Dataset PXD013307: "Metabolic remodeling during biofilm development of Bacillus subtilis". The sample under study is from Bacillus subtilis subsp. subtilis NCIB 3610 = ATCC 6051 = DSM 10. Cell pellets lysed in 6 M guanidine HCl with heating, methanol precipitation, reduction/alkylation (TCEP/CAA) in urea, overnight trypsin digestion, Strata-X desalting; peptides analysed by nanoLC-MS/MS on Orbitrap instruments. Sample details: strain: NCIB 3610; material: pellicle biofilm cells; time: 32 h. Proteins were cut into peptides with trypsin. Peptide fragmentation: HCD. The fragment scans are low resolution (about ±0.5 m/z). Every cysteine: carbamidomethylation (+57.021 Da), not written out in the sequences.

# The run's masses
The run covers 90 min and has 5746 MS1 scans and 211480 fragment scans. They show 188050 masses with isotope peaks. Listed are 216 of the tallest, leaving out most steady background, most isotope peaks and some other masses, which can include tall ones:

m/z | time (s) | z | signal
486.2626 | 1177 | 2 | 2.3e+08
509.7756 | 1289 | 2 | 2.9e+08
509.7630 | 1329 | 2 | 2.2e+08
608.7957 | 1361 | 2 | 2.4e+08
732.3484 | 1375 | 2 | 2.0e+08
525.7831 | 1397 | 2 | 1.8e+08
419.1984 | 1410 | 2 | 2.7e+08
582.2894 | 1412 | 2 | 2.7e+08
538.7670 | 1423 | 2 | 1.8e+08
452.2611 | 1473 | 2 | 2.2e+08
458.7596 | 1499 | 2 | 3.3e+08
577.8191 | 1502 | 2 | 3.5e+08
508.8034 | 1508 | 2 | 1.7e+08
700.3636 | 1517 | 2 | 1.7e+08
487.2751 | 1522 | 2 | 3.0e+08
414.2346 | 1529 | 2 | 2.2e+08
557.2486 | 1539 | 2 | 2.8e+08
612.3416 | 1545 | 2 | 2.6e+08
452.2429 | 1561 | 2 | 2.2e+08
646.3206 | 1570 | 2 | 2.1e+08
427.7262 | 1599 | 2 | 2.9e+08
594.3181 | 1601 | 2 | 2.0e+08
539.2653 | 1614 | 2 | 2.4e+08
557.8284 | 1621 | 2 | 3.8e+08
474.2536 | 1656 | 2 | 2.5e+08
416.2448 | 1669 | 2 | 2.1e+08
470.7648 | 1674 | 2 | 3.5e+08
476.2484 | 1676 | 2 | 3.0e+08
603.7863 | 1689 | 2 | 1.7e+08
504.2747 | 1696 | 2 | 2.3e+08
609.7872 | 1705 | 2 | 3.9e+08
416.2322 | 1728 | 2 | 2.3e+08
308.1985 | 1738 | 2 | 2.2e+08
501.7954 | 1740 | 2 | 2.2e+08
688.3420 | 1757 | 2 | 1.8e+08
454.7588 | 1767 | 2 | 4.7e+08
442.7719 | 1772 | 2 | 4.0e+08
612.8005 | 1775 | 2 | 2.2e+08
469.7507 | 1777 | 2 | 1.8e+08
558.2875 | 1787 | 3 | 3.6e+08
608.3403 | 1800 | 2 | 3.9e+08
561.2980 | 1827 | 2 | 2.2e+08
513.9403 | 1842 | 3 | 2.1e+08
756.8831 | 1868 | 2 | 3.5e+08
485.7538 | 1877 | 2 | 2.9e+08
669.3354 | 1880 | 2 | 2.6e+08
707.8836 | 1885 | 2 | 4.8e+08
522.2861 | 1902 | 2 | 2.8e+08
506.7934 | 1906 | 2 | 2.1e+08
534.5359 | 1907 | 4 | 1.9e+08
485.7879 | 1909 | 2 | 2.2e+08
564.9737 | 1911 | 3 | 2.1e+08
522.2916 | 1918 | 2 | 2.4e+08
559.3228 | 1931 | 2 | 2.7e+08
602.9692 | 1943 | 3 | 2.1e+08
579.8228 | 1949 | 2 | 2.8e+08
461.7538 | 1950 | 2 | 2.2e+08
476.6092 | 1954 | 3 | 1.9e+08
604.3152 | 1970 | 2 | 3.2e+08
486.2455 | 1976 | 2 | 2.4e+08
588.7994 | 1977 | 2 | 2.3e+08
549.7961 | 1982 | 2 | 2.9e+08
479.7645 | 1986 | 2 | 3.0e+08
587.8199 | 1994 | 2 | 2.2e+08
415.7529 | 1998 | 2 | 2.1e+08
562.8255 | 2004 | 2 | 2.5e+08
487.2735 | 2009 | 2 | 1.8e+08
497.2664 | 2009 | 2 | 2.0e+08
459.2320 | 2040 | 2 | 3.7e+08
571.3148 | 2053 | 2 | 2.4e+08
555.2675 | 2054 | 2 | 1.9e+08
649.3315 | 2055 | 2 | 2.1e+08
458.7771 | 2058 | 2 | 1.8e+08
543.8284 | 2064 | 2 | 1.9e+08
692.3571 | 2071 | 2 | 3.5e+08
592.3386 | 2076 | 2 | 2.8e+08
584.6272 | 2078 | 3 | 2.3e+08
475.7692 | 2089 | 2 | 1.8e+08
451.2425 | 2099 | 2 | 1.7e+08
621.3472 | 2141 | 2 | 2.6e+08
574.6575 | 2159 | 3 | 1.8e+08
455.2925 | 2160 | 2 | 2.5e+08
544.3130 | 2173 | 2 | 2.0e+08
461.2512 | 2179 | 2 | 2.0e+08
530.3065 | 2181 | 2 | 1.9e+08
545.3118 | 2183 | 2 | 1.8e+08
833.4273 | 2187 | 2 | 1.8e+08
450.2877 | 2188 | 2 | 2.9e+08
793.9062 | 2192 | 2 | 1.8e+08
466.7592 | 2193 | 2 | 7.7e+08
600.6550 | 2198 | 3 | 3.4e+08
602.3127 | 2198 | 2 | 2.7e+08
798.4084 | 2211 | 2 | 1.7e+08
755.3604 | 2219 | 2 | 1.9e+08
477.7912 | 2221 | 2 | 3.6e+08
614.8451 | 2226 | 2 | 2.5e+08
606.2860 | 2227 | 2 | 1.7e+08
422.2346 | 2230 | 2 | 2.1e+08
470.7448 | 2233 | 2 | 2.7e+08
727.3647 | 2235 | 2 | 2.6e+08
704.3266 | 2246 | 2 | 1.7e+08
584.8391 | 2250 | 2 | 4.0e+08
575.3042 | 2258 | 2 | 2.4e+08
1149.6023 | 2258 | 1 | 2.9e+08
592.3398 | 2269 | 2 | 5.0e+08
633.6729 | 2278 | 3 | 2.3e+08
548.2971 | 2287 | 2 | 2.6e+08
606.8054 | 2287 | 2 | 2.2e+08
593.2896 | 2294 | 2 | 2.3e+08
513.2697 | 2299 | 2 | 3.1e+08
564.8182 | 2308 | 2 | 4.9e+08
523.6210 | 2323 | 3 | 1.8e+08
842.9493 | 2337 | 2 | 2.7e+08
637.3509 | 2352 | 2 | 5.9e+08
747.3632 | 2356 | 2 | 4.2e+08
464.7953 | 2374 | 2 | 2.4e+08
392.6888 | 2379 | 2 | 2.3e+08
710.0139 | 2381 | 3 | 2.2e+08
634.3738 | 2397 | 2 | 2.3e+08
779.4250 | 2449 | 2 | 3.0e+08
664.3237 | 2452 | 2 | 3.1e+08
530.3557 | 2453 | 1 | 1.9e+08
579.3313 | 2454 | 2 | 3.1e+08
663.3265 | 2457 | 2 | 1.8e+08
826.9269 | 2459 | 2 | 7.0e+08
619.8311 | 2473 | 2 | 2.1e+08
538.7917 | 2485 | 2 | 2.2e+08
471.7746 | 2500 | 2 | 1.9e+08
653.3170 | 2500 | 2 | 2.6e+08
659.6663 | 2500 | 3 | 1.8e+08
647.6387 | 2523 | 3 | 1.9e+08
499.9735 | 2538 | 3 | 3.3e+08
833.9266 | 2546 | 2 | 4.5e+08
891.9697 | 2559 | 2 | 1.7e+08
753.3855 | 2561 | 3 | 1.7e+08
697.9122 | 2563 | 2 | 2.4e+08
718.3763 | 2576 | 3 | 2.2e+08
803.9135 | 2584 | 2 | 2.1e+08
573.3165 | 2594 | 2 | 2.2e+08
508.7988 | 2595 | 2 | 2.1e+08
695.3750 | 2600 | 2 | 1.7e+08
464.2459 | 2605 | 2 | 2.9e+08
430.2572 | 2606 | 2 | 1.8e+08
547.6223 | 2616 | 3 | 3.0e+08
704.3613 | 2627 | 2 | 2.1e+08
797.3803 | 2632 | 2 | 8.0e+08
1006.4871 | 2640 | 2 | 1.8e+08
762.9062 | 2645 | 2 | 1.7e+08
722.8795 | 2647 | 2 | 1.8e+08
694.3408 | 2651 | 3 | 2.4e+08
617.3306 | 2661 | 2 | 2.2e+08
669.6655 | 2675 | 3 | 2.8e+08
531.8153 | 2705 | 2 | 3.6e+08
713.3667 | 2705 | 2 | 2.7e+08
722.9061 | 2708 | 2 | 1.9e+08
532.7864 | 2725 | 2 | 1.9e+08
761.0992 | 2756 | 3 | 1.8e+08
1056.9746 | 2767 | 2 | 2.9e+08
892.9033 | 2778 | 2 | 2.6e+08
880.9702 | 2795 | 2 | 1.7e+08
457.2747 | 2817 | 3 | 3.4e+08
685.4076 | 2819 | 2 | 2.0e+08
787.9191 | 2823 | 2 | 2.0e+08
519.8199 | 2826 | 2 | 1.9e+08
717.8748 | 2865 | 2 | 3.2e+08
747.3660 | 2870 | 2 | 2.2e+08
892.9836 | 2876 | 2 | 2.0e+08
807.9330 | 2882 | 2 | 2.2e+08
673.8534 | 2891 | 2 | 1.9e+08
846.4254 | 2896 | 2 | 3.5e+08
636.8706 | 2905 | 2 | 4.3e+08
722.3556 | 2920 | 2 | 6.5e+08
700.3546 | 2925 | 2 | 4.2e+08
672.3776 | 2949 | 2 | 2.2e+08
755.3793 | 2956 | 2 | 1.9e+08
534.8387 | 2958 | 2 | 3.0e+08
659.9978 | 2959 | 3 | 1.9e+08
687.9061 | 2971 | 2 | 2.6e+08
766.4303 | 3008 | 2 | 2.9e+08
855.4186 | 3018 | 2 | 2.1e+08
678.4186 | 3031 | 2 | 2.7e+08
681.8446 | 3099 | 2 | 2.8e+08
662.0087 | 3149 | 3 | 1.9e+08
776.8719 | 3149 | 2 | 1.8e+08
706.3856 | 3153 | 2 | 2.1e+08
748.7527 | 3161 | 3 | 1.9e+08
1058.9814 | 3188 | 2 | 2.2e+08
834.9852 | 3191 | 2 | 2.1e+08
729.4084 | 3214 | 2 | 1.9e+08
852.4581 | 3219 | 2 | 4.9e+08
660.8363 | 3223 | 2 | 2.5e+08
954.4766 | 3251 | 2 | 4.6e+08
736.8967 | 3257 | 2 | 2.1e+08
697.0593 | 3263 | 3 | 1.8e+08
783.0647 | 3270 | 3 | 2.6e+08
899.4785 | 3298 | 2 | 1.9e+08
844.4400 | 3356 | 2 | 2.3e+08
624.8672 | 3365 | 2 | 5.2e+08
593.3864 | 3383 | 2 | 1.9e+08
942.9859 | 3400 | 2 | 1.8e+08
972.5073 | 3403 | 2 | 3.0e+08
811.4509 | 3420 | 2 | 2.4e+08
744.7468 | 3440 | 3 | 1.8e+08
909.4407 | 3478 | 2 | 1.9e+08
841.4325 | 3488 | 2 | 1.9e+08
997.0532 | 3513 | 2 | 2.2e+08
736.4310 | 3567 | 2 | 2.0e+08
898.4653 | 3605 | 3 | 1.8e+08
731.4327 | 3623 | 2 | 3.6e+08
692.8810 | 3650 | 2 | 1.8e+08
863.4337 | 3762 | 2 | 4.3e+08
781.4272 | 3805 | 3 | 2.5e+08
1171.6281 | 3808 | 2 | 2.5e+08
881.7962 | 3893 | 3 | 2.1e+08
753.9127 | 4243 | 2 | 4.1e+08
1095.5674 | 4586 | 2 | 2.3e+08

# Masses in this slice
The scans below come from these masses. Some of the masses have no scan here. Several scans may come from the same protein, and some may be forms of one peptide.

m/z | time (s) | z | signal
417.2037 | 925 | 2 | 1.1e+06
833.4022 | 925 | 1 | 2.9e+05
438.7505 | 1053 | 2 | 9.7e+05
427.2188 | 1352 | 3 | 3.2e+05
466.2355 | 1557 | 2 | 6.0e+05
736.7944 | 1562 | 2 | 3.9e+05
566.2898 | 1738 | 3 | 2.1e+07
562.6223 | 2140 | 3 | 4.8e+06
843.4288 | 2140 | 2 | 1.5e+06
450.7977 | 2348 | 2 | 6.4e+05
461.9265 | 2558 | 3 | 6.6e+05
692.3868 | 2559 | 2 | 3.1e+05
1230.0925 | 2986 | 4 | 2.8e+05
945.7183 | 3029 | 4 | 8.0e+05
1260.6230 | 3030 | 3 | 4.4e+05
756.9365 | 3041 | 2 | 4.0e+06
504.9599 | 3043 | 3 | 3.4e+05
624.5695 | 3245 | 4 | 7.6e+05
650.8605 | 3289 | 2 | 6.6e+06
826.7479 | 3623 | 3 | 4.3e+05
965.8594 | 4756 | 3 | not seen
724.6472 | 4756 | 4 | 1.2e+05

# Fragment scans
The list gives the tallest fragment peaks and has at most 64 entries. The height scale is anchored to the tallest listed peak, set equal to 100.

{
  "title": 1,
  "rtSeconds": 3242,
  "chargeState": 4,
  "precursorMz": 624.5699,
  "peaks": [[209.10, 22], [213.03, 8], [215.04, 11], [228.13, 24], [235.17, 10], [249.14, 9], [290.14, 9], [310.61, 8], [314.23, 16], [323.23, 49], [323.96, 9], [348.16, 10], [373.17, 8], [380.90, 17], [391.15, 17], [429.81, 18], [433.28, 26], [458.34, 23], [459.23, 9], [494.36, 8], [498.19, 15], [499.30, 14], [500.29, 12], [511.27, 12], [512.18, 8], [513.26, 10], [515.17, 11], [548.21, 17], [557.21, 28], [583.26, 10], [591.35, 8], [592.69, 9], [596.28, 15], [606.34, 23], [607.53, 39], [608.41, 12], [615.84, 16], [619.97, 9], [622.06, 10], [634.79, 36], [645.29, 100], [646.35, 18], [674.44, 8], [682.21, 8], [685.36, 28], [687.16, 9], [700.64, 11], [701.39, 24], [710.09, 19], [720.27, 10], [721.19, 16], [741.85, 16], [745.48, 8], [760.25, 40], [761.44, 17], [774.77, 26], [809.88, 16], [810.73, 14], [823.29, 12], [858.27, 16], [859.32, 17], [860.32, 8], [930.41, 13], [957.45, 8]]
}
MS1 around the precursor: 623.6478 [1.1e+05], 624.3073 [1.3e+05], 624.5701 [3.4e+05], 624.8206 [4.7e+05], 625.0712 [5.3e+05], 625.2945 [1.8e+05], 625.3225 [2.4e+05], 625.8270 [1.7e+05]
What it could be:
- QPGPYGVPHIWWFAVDPDTGKK (prob. 0.90)
Protein: S-(2-succino)cysteine N-acetyltransferase (scmL, P54951)
Marked peaks:
645.29 y6
323.23 y6^2
760.25 y7
433.28 y4
710.09 b12^2
646.35 y6 M+1
859.32 y8
548.21 y5
761.44 y7 M+1
930.41 y9
682.21 b7-17
860.32 y8 M+1

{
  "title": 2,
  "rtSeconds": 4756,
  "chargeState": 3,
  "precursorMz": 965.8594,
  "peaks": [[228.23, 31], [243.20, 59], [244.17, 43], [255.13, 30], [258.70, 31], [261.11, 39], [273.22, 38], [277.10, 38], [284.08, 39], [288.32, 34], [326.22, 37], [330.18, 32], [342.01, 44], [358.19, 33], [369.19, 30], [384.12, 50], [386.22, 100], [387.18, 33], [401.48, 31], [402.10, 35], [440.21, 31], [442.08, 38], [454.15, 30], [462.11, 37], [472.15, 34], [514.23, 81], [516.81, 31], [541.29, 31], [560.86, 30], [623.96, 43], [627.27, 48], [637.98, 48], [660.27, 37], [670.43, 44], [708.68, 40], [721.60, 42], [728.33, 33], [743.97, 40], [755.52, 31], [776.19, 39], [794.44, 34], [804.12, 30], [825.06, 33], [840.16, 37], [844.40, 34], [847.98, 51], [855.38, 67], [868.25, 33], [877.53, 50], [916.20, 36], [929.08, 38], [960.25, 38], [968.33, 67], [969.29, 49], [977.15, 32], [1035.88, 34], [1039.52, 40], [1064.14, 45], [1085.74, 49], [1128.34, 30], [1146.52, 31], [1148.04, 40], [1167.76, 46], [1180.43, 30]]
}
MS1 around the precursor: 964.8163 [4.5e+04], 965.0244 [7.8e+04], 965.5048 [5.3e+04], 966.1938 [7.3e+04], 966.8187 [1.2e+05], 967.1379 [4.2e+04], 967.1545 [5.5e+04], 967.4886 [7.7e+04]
What it could be:
- IAVNDELRVFEEALEQAIEVLKPGGR (prob. 0.90)
Protein: Ribosomal RNA small subunit methyltransferase H (rsmH, Q07876)
Marked peaks:
386.22 y4
514.23 y5
855.38 y8
1085.74 b19^2
627.27 y6
743.97 b13^2
1039.52 y10
284.08 b3
929.08 b16^2
387.18 y4 M+1
369.19 y4-17

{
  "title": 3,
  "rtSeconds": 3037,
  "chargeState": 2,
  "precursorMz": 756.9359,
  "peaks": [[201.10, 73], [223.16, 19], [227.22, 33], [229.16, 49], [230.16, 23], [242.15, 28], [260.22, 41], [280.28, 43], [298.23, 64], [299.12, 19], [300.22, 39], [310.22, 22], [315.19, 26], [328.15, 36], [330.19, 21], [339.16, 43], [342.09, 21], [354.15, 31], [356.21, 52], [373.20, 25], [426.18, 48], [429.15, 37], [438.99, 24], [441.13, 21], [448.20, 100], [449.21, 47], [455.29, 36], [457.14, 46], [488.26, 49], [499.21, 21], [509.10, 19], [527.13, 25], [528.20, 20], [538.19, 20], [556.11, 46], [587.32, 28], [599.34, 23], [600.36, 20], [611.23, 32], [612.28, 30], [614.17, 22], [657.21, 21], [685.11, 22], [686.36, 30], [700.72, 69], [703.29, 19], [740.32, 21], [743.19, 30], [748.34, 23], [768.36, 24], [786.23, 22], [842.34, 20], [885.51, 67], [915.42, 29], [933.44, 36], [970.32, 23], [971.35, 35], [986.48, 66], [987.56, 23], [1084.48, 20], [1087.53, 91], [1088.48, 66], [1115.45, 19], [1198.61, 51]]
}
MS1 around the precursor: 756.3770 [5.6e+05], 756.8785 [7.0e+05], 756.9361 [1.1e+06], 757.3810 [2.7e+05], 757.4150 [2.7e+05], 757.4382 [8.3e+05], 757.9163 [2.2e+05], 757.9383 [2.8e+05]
What it could be:
- SPIQTTGQLVDLIK (prob. 0.99)
Protein: Ribosomal RNA small subunit methyltransferase H (rsmH, Q07876)
Marked peaks:
1087.53 y10
885.51 y8
986.48 y9
1088.48 y10 M+1
298.23 b3
488.26 y4
426.18 b4
260.22 y2
611.23 b6-17
242.15 y2-18
587.32 y5
373.20 y3
527.13 b5
987.56 y9 M+1
499.21 a5
509.10 b5-18

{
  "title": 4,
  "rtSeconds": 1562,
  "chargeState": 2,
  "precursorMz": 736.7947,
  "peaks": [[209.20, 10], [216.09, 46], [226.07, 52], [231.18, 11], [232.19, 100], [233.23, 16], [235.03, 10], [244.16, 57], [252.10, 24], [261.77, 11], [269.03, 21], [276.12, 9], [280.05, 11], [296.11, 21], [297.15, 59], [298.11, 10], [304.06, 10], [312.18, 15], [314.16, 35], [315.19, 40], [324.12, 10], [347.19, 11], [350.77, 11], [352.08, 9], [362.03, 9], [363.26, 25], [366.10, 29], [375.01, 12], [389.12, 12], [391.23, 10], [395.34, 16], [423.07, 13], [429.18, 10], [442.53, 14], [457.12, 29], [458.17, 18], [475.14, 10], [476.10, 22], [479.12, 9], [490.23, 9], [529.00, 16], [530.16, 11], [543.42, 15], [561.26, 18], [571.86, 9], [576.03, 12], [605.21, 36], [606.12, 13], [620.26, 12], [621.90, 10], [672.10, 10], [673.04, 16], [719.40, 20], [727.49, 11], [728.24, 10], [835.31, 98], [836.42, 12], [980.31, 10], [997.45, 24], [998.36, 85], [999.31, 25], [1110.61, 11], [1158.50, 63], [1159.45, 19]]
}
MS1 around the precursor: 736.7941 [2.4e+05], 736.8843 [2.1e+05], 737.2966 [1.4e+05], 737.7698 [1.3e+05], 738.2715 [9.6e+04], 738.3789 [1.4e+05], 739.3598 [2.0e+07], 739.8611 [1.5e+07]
What it could be:
- ENACYVMEEDGR (prob. 0.99)
Protein: S-(2-succino)cysteine N-acetyltransferase (scmL, P54951)
Marked peaks:
232.19 y2
835.31 y7
998.36 y8
1158.50 y9
297.15 b3-18
244.16 b2
226.07 b2-18
216.09 a2
315.19 b3
605.21 y5
457.12 b4-18
999.31 y8 M+1
997.45 b8
476.10 y4
719.40 b6-18 or y6-17
1159.45 y9 M+1
606.12 y5 M+1
836.42 y7 M+1
620.26 b5-18
347.19 y3
475.14 b4

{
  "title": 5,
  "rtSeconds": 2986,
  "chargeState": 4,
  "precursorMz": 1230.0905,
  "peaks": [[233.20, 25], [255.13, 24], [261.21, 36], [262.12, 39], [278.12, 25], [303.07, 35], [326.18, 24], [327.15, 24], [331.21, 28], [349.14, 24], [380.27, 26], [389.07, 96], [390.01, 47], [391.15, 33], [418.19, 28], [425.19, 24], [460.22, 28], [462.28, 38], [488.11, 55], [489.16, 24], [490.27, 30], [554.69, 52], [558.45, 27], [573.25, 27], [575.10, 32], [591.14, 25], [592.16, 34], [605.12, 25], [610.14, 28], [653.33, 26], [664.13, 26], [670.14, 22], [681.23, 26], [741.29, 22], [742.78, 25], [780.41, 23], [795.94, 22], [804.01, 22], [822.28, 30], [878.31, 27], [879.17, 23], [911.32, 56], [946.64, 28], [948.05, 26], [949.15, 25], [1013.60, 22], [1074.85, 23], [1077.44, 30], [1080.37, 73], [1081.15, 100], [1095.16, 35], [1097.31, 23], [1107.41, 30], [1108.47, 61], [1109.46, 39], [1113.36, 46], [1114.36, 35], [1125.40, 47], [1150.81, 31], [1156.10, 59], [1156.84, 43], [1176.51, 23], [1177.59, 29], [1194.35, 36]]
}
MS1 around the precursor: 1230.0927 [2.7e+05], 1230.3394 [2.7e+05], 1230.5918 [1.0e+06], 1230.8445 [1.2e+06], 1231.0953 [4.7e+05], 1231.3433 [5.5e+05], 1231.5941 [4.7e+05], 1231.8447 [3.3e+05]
What it could be: none found

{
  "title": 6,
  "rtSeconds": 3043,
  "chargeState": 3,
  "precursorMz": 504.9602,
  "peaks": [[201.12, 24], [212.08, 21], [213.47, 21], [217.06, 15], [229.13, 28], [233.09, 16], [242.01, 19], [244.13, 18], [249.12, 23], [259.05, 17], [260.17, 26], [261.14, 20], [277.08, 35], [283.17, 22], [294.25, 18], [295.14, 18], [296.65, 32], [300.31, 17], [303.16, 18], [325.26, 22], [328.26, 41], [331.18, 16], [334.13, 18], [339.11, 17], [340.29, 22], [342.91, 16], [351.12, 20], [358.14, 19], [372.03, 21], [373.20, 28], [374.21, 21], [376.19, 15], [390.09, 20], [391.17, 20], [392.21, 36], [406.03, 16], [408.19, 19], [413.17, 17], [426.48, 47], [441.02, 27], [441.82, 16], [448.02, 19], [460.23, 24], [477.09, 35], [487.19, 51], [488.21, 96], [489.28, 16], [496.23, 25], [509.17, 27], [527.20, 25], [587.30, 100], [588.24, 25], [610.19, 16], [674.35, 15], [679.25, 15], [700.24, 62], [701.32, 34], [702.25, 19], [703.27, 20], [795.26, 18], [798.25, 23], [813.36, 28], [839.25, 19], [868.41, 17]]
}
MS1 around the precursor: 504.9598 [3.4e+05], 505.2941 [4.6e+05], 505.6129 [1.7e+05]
The same neutral mass as scan 3, at another charge and at about the same time. Recurring here: scan 3's b5, y2, y3, y4 and y5.
What it could be:
- SPIQTTGQLVDLIK (prob. 0.99)
Protein: Ribosomal RNA small subunit methyltransferase H (rsmH, Q07876)
Marked peaks:
587.30 y5
488.21 y4
700.24 y6
701.32 y6 M+1
373.20 y3
813.36 b8
509.17 b5-18
260.17 y2
588.24 y5 M+1
527.20 b5
408.19 b4-18
294.25 y5^2
489.28 y4 M+1

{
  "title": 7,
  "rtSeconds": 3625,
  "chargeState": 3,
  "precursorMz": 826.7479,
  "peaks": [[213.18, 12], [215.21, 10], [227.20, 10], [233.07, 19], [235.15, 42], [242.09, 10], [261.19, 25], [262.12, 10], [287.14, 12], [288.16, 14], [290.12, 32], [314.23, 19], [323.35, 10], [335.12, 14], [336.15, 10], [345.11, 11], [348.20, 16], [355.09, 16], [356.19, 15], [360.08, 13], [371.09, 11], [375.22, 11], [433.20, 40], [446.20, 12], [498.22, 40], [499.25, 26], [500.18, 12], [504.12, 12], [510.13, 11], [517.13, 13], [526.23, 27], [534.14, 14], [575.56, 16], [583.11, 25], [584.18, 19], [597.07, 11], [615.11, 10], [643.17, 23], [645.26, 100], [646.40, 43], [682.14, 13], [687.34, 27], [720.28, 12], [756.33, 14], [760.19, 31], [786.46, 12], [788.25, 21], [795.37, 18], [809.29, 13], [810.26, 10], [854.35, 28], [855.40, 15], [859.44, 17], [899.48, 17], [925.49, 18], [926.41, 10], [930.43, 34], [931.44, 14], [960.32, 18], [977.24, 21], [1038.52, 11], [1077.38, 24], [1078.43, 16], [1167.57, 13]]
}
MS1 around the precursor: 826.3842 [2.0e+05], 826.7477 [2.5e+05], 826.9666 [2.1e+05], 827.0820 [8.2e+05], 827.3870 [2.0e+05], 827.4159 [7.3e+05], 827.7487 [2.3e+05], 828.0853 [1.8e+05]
Compared with scan 1, this peptide measures about 17.03 Da lighter. The peaks in common include scan 1's y4, y6, y7, y8 and y9.
What it could be:
- [Gln->pyro-Glu]-QPGPYGVPHIWWFAVDPDTGKK (prob. 0.90)
Protein: S-(2-succino)cysteine N-acetyltransferase (scmL, P54951)
Marked peaks:
645.26 y6
646.40 y6 M+1
433.20 y4
930.43 y9
760.19 y7
526.23 b5
583.11 b6
1077.38 y10
977.24 y17^2
859.44 y8
1078.43 y10 M+1
931.44 y9 M+1
682.14 b7
345.11 b4-18

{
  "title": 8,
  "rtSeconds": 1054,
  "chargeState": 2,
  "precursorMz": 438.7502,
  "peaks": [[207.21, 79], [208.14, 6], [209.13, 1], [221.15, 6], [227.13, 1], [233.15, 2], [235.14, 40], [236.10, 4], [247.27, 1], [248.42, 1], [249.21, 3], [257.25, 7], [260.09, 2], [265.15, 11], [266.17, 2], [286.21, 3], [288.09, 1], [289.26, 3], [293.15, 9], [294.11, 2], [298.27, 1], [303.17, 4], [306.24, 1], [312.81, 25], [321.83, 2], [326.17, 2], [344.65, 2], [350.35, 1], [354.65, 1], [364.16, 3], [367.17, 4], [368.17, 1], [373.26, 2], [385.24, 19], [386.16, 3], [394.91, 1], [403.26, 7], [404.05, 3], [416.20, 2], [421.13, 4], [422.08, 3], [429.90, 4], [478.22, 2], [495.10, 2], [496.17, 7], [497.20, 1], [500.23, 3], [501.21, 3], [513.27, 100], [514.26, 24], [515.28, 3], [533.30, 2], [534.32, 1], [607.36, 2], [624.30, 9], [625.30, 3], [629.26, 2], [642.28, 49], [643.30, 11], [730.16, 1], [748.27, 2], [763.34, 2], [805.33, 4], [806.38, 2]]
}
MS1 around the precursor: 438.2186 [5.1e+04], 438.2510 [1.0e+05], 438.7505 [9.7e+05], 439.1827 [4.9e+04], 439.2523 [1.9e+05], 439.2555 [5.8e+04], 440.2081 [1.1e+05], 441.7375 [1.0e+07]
What it could be:
- AYEPIRK (prob. 0.99)
Protein: S-(2-succino)cysteine N-acetyltransferase (scmL, P54951)
Marked peaks:
513.27 y4
207.21 a2
642.28 y5
235.14 b2
312.81 y5-18^2
514.26 y4 M+1
643.30 y5 M+1
624.30 y5-18
257.25 y4^2
403.26 y6^2
303.17 y2
805.33 y6
364.16 b3
286.21 y2-17
416.20 y3
806.38 y6 M+1

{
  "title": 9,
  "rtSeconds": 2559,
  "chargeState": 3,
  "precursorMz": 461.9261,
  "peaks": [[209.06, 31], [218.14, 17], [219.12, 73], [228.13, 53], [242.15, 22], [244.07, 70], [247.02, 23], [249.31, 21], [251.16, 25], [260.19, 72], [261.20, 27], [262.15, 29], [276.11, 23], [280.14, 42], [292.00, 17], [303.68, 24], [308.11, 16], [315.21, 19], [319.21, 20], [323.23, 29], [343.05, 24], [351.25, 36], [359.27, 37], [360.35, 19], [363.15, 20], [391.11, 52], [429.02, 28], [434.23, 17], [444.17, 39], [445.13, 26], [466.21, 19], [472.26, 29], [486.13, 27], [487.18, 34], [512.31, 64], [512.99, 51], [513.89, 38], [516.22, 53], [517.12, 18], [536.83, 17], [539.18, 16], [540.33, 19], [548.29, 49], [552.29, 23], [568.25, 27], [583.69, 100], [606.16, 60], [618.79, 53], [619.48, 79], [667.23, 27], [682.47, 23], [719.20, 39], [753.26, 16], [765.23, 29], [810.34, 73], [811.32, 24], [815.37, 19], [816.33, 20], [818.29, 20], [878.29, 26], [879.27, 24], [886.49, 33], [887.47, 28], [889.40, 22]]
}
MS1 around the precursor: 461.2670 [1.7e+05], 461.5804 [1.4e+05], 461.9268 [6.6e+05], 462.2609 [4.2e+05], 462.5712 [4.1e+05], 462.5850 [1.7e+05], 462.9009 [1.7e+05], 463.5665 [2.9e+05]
What it could be:
- FAAAHADLDLVLK (prob. 0.99)
Protein: S-(2-succino)cysteine N-acetyltransferase (scmL, P54951)
Marked peaks:
583.69 y11^2
619.48 b12^2
219.12 b2
260.19 y2
512.31 y9^2
618.79 y12^2
548.29 y10^2
444.17 y8^2
359.27 y3
886.49 y8
472.26 y4
262.15 a3
276.11 b6-18^2
242.15 y2-18

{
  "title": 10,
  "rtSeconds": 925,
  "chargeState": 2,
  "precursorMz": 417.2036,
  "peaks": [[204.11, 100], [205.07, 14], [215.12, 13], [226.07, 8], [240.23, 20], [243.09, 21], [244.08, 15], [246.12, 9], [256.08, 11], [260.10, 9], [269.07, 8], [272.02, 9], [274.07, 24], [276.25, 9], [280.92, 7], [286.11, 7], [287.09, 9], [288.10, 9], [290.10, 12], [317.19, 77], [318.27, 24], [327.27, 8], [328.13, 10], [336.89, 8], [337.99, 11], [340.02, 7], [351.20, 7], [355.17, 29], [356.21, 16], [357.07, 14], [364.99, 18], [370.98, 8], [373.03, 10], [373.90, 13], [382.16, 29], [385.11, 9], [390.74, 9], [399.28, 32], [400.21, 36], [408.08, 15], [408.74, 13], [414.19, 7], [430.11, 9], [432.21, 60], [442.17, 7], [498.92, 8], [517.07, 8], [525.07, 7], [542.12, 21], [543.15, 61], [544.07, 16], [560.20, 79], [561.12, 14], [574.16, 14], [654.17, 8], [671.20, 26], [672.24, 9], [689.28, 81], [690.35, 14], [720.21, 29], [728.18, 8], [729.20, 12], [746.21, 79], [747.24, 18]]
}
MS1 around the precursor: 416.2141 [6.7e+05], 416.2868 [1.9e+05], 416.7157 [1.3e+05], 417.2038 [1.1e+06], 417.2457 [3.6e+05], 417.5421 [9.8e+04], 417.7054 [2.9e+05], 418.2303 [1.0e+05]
What it could be:
- SGEQDLGK (prob. 0.99)
Protein: S-(2-succino)cysteine N-acetyltransferase (scmL, P54951)
Marked peaks:
204.11 y2
689.28 y6
560.20 y5
746.21 y7
317.19 y3
432.21 y4
274.07 b3
747.24 y7 M+1
408.08 prec-18^2
690.35 y6 M+1
561.12 y5 M+1
373.90 y7^2
256.08 b3-18
385.11 b4-17
246.12 a3
517.07 b5
280.92 y5^2
414.19 y4-18

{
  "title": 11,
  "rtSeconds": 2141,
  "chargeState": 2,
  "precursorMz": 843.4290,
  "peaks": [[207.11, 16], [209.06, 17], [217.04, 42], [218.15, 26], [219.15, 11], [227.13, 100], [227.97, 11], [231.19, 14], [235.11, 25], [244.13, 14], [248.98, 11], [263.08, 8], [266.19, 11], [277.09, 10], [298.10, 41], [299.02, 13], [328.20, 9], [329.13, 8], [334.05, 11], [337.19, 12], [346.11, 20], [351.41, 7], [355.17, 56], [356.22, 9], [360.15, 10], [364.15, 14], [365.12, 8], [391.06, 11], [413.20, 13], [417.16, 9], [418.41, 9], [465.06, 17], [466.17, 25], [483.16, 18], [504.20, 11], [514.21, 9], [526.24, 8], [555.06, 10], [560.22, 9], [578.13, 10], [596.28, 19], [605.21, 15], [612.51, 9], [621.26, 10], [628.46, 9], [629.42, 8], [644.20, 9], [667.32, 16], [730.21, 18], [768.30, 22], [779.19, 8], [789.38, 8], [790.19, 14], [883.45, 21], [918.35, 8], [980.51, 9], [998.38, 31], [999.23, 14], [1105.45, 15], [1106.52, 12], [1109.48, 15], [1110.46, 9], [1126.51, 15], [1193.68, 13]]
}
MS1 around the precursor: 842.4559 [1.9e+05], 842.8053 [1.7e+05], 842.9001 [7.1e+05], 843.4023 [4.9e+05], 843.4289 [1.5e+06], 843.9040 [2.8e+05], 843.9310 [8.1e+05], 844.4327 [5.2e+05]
What it could be:
- LIAFDQDDTALQHAK (prob. 0.99)
Protein: Ribosomal RNA small subunit methyltransferase H (rsmH, Q07876)
Marked peaks:
227.13 b2
355.17 y3
298.10 b3
998.38 y9
466.17 y4-17
768.30 y7
883.45 y8
596.28 y5
483.16 y4
209.06 b2-18
667.32 y6
1109.48 y10-17
1126.51 y10
999.23 y9 M+1
337.19 y3-18
621.26 y11^2
417.16 a4
560.22 b5
1110.46 y10-17 M+1
356.22 y3 M+1
918.35 b8

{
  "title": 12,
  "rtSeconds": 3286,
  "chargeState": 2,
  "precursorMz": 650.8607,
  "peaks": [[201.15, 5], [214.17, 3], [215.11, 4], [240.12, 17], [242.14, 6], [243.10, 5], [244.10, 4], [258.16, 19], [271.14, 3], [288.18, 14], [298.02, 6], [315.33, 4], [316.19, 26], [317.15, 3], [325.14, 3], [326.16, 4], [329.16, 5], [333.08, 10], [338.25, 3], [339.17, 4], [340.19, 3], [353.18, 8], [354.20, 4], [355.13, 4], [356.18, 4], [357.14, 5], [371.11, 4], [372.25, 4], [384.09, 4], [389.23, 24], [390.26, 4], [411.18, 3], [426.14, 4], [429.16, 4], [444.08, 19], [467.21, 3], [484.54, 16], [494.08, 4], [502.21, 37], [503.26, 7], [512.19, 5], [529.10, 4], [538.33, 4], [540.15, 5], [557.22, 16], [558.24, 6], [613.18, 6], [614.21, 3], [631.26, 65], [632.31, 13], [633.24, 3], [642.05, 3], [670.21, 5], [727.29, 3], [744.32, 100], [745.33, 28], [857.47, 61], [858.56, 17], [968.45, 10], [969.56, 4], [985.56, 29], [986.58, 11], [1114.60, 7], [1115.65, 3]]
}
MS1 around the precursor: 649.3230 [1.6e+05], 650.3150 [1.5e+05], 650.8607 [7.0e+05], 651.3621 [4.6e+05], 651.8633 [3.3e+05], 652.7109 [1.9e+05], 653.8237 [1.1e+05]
What it could be:
- DAEQLLELTLR (prob. 0.99)
Protein: S-(2-succino)cysteine N-acetyltransferase (scmL, P54951)
Marked peaks:
744.32 y6
631.26 y5
857.47 y7
502.21 y4
985.56 y8
745.33 y6 M+1
316.19 b3 or y5^2
389.23 y3
444.08 b4
858.56 y7 M+1
557.22 b5
288.18 y2
632.31 y5 M+1
986.58 y8 M+1
968.45 y8-17
503.26 y4 M+1
1114.60 y9
298.02 b3-18
558.24 b5 M+1
670.21 b6
540.15 b5-17
426.14 b4-18
372.25 y3-17
969.56 y8-17 M+1
390.26 y3 M+1
371.11 y3-18
271.14 y2-17
1115.65 y9 M+1

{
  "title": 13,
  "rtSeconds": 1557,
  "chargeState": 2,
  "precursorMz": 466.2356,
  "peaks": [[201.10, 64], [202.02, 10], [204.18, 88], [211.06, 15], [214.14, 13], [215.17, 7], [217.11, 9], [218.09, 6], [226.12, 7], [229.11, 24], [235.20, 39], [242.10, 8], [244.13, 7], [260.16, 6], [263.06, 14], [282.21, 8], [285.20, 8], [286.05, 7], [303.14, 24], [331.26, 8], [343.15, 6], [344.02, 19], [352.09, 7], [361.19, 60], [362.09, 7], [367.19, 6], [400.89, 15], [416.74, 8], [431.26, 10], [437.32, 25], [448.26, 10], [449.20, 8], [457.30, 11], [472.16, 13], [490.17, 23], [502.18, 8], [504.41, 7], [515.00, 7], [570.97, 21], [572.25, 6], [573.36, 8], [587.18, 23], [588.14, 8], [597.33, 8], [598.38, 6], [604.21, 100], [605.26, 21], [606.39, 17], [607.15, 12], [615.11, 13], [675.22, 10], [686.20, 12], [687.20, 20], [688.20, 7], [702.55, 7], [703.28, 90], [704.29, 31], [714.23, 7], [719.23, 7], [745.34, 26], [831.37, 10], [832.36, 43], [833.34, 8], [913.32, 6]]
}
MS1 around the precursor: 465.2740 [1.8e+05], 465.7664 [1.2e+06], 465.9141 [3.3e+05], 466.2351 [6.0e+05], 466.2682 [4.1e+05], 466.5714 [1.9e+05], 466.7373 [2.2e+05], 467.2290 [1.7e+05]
What it could be:
- EVVNEWR (prob. 0.95)
Protein: Ribosomal RNA small subunit methyltransferase H (rsmH, Q07876)
Marked peaks:
604.21 y4
703.28 y5
201.10 a2
361.19 y2
704.29 y5 M+1
229.11 b2
587.18 y4-17
490.17 y3
605.26 y4 M+1
211.06 b2-18
472.16 y3-18
457.30 prec-18^2
588.14 y4-17 M+1
352.09 y5^2
362.09 y2 M+1

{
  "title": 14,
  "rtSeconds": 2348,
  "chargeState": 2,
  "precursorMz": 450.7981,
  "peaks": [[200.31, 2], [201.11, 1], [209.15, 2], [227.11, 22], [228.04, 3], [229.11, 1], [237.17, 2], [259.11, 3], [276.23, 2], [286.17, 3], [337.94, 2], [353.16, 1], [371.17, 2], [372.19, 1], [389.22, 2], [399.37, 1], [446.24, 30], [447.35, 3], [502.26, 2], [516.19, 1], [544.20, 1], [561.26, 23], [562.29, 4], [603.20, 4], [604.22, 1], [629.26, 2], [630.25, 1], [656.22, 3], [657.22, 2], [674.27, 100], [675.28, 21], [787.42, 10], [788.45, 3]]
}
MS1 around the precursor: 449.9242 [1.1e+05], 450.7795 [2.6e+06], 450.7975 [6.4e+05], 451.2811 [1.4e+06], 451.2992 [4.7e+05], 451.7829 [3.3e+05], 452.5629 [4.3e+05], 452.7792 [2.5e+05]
What it could be:
- IIATITLR (prob. 0.99)
Protein: S-(2-succino)cysteine N-acetyltransferase (scmL, P54951)
Marked peaks:
674.27 y6
227.11 b2
675.28 y6 M+1
787.42 y7
603.20 y5
788.45 y7 M+1
656.22 y6-18
337.94 y6^2
389.22 y3
604.22 y5 M+1

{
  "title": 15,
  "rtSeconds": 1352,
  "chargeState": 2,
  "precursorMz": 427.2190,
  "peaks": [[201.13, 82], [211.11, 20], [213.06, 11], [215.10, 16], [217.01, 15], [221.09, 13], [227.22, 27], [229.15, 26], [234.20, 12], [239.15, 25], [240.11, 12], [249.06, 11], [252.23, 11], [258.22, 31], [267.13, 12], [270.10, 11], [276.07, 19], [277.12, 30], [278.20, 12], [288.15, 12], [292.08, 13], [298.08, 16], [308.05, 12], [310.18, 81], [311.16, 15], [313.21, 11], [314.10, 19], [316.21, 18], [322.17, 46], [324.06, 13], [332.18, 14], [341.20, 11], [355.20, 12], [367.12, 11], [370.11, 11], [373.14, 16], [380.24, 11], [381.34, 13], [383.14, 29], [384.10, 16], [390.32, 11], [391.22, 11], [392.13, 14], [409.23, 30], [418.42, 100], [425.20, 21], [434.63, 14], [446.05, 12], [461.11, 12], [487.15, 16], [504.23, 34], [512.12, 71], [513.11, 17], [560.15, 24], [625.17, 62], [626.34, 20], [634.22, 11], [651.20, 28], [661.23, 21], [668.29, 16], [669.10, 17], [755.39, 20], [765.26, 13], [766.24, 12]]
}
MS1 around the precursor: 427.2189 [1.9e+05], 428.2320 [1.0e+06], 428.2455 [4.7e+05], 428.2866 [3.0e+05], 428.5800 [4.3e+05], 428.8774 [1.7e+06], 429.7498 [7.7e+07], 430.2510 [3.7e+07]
What it could be:
- EVLSDYK (prob. 0.70)
Protein: Ribosomal RNA small subunit methyltransferase H (rsmH, Q07876), if the peptide is right
Marked peaks:
418.42 prec-18^2
201.13 a2
310.18 y2
512.12 y4
625.17 y5
229.15 b2
425.20 y3
211.11 b2-18
626.34 y5 M+1
513.11 y4 M+1

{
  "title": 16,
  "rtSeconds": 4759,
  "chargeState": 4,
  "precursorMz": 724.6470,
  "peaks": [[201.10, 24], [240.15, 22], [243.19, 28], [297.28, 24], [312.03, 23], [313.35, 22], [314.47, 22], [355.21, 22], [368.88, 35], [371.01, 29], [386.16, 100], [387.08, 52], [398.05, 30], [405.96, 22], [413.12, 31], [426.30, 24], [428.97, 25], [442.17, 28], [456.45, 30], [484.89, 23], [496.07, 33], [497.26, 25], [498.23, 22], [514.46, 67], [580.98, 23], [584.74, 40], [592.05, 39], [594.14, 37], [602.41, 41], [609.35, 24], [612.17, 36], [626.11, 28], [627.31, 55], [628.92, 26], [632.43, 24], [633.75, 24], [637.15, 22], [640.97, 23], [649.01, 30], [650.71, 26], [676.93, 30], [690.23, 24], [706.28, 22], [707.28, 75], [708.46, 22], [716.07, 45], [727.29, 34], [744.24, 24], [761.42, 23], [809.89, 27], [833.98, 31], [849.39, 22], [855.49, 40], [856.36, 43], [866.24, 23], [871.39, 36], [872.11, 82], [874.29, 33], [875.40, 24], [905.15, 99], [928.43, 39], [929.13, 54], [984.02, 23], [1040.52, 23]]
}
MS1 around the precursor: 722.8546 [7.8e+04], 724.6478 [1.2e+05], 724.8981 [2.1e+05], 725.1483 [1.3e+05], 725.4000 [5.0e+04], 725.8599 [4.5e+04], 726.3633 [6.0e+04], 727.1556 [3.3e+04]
The same neutral mass as scan 2, in a different charge state and at about the same time. Shared peaks include scan 2's b13^2, b16^2, y4, y5, y6 and y8.
What it could be:
- IAVNDELRVFEEALEQAIEVLKPGGR (prob. 0.99)
Protein: Ribosomal RNA small subunit methyltransferase H (rsmH, Q07876)
Marked peaks:
386.16 y4
514.46 y5
627.31 y6
929.13 b16^2
855.49 y8
928.43 y25^3
456.45 b8^2
649.01 y12^2
398.05 b4
609.35 y6-18
744.24 b13^2
484.89 y9^2

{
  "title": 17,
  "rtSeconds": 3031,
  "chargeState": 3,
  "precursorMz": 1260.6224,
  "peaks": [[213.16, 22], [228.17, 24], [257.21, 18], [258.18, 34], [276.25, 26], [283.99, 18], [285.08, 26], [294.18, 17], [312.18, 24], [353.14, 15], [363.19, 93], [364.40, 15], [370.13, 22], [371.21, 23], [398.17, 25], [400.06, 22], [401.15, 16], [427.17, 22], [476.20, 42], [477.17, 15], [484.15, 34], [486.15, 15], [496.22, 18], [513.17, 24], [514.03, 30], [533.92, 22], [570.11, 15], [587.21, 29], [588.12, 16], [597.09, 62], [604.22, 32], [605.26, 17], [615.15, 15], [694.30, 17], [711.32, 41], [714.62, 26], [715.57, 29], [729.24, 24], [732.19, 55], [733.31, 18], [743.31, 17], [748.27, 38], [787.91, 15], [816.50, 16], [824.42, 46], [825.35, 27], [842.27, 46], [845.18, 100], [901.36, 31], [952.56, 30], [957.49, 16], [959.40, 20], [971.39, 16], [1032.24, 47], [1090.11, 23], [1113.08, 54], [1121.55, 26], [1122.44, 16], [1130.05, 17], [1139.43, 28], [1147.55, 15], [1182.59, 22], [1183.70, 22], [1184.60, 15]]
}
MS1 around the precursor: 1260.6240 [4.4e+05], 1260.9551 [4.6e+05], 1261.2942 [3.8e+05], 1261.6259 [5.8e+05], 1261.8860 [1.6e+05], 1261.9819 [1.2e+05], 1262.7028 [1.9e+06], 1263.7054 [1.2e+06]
What it could be:
- ETVDGLNIKPDGTYVDCTLGGAGHSTYLLQQLSEK (prob. 0.99)
Protein: Ribosomal RNA small subunit methyltransferase H (rsmH, Q07876)
Marked peaks:
845.18 y7 or y16^2
363.19 y3
732.19 y6
1032.24 y19^2
842.27 b8
824.42 b24^3 or b8-18
476.20 y4
711.32 b7-18
484.15 b5-18
604.22 y5
901.36 y17^2
587.21 y5-17 or a6
1139.43 b22^2 or y21^2
276.25 y2
1121.55 y9
729.24 b7
427.17 b4-18
1182.59 b11
733.31 y6 M+1
1130.05 b22-18^2 or y21-18^2
1122.44 y9 M+1
816.50 y15^2
477.17 y4 M+1
615.15 b6
787.91 y14^2

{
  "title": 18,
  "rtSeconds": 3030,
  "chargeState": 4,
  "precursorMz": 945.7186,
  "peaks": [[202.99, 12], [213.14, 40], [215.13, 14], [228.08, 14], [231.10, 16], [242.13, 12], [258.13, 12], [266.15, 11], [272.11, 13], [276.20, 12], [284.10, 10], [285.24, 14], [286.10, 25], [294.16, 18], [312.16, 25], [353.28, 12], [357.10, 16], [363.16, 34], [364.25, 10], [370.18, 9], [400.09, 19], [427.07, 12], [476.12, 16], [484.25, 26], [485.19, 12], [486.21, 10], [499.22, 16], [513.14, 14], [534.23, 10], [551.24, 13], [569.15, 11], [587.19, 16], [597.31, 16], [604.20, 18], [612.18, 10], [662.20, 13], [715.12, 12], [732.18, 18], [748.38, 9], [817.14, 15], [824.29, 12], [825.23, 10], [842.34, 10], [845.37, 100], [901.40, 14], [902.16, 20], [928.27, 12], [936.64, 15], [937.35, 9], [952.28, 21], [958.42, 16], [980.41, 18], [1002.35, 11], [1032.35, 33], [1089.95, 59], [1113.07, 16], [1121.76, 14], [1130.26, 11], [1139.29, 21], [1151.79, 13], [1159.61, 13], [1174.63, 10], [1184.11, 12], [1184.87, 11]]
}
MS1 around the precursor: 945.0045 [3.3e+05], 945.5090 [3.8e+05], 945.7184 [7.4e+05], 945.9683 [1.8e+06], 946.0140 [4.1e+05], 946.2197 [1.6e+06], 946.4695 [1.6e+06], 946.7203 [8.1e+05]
Same neutral mass as scan 17, in a different charge state and at about the same time. Shared peaks include scan 17's b8, y3, y4, y5, y6, y17^2 and y19^2.
What it could be:
- ETVDGLNIKPDGTYVDCTLGGAGHSTYLLQQLSEK (prob. 0.99)
Protein: Ribosomal RNA small subunit methyltransferase H (rsmH, Q07876)
Marked peaks:
845.37 y7
1089.95 y20^2
363.16 y3
1032.35 y19^2
1139.29 y21^2 or b22^2
732.18 y6
604.20 y5
231.10 b2
587.19 y5-17 or a6
958.42 y8
476.12 y4
901.40 y17^2
202.99 a2
427.07 b4-18
824.29 b8-18 or b24^3
364.25 y3 M+1
842.34 b8
534.23 b10^2

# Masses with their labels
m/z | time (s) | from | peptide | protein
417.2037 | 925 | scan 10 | SGEQDLGK | scmL
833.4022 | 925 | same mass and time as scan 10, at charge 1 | SGEQDLGK | scmL
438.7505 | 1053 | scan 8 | AYEPIRK | scmL
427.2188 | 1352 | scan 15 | EVLSDYK (uncertain) | rsmH, if the peptide is right
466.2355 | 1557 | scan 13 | EVVNEWR | rsmH
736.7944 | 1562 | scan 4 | ENACYVMEEDGR | scmL
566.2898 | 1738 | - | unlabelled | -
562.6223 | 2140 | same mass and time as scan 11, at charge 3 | LIAFDQDDTALQHAK | rsmH
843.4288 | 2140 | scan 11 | LIAFDQDDTALQHAK | rsmH
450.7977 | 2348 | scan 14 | IIATITLR | scmL
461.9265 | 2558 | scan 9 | FAAAHADLDLVLK | scmL
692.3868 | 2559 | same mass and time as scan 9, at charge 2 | FAAAHADLDLVLK | scmL
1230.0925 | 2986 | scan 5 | unlabelled | -
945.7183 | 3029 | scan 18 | ETVDGLNIKPDGTYVDCTLGGAGHSTYLLQQLSEK | rsmH
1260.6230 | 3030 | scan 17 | ETVDGLNIKPDGTYVDCTLGGAGHSTYLLQQLSEK | rsmH
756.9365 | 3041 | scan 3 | SPIQTTGQLVDLIK | rsmH
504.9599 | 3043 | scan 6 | SPIQTTGQLVDLIK | rsmH
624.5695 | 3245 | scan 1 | QPGPYGVPHIWWFAVDPDTGKK | scmL
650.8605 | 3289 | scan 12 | DAEQLLELTLR | scmL
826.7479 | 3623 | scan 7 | [Gln->pyro-Glu]-QPGPYGVPHIWWFAVDPDTGKK | scmL
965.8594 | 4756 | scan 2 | IAVNDELRVFEEALEQAIEVLKPGGR | rsmH
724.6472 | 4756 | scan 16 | IAVNDELRVFEEALEQAIEVLKPGGR | rsmH

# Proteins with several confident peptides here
- Scans 1, 4, 7, 8, 9, 10, 12 and 14: 7 peptides of S-(2-succino)cysteine N-acetyltransferase (scmL, P54951). These scans cover residues 12-29, 34-46, 50-69, 75-96 and 143-150 of its 165 residues.
- Scans 2, 3, 6, 11, 13, 16, 17 and 18: 5 peptides of Ribosomal RNA small subunit methyltransferase H (rsmH, Q07876). These scans cover residues 11-45, 48-62, 137-143, 174-187 and 211-236 of its 311 residues. Scan 15 may belong here too.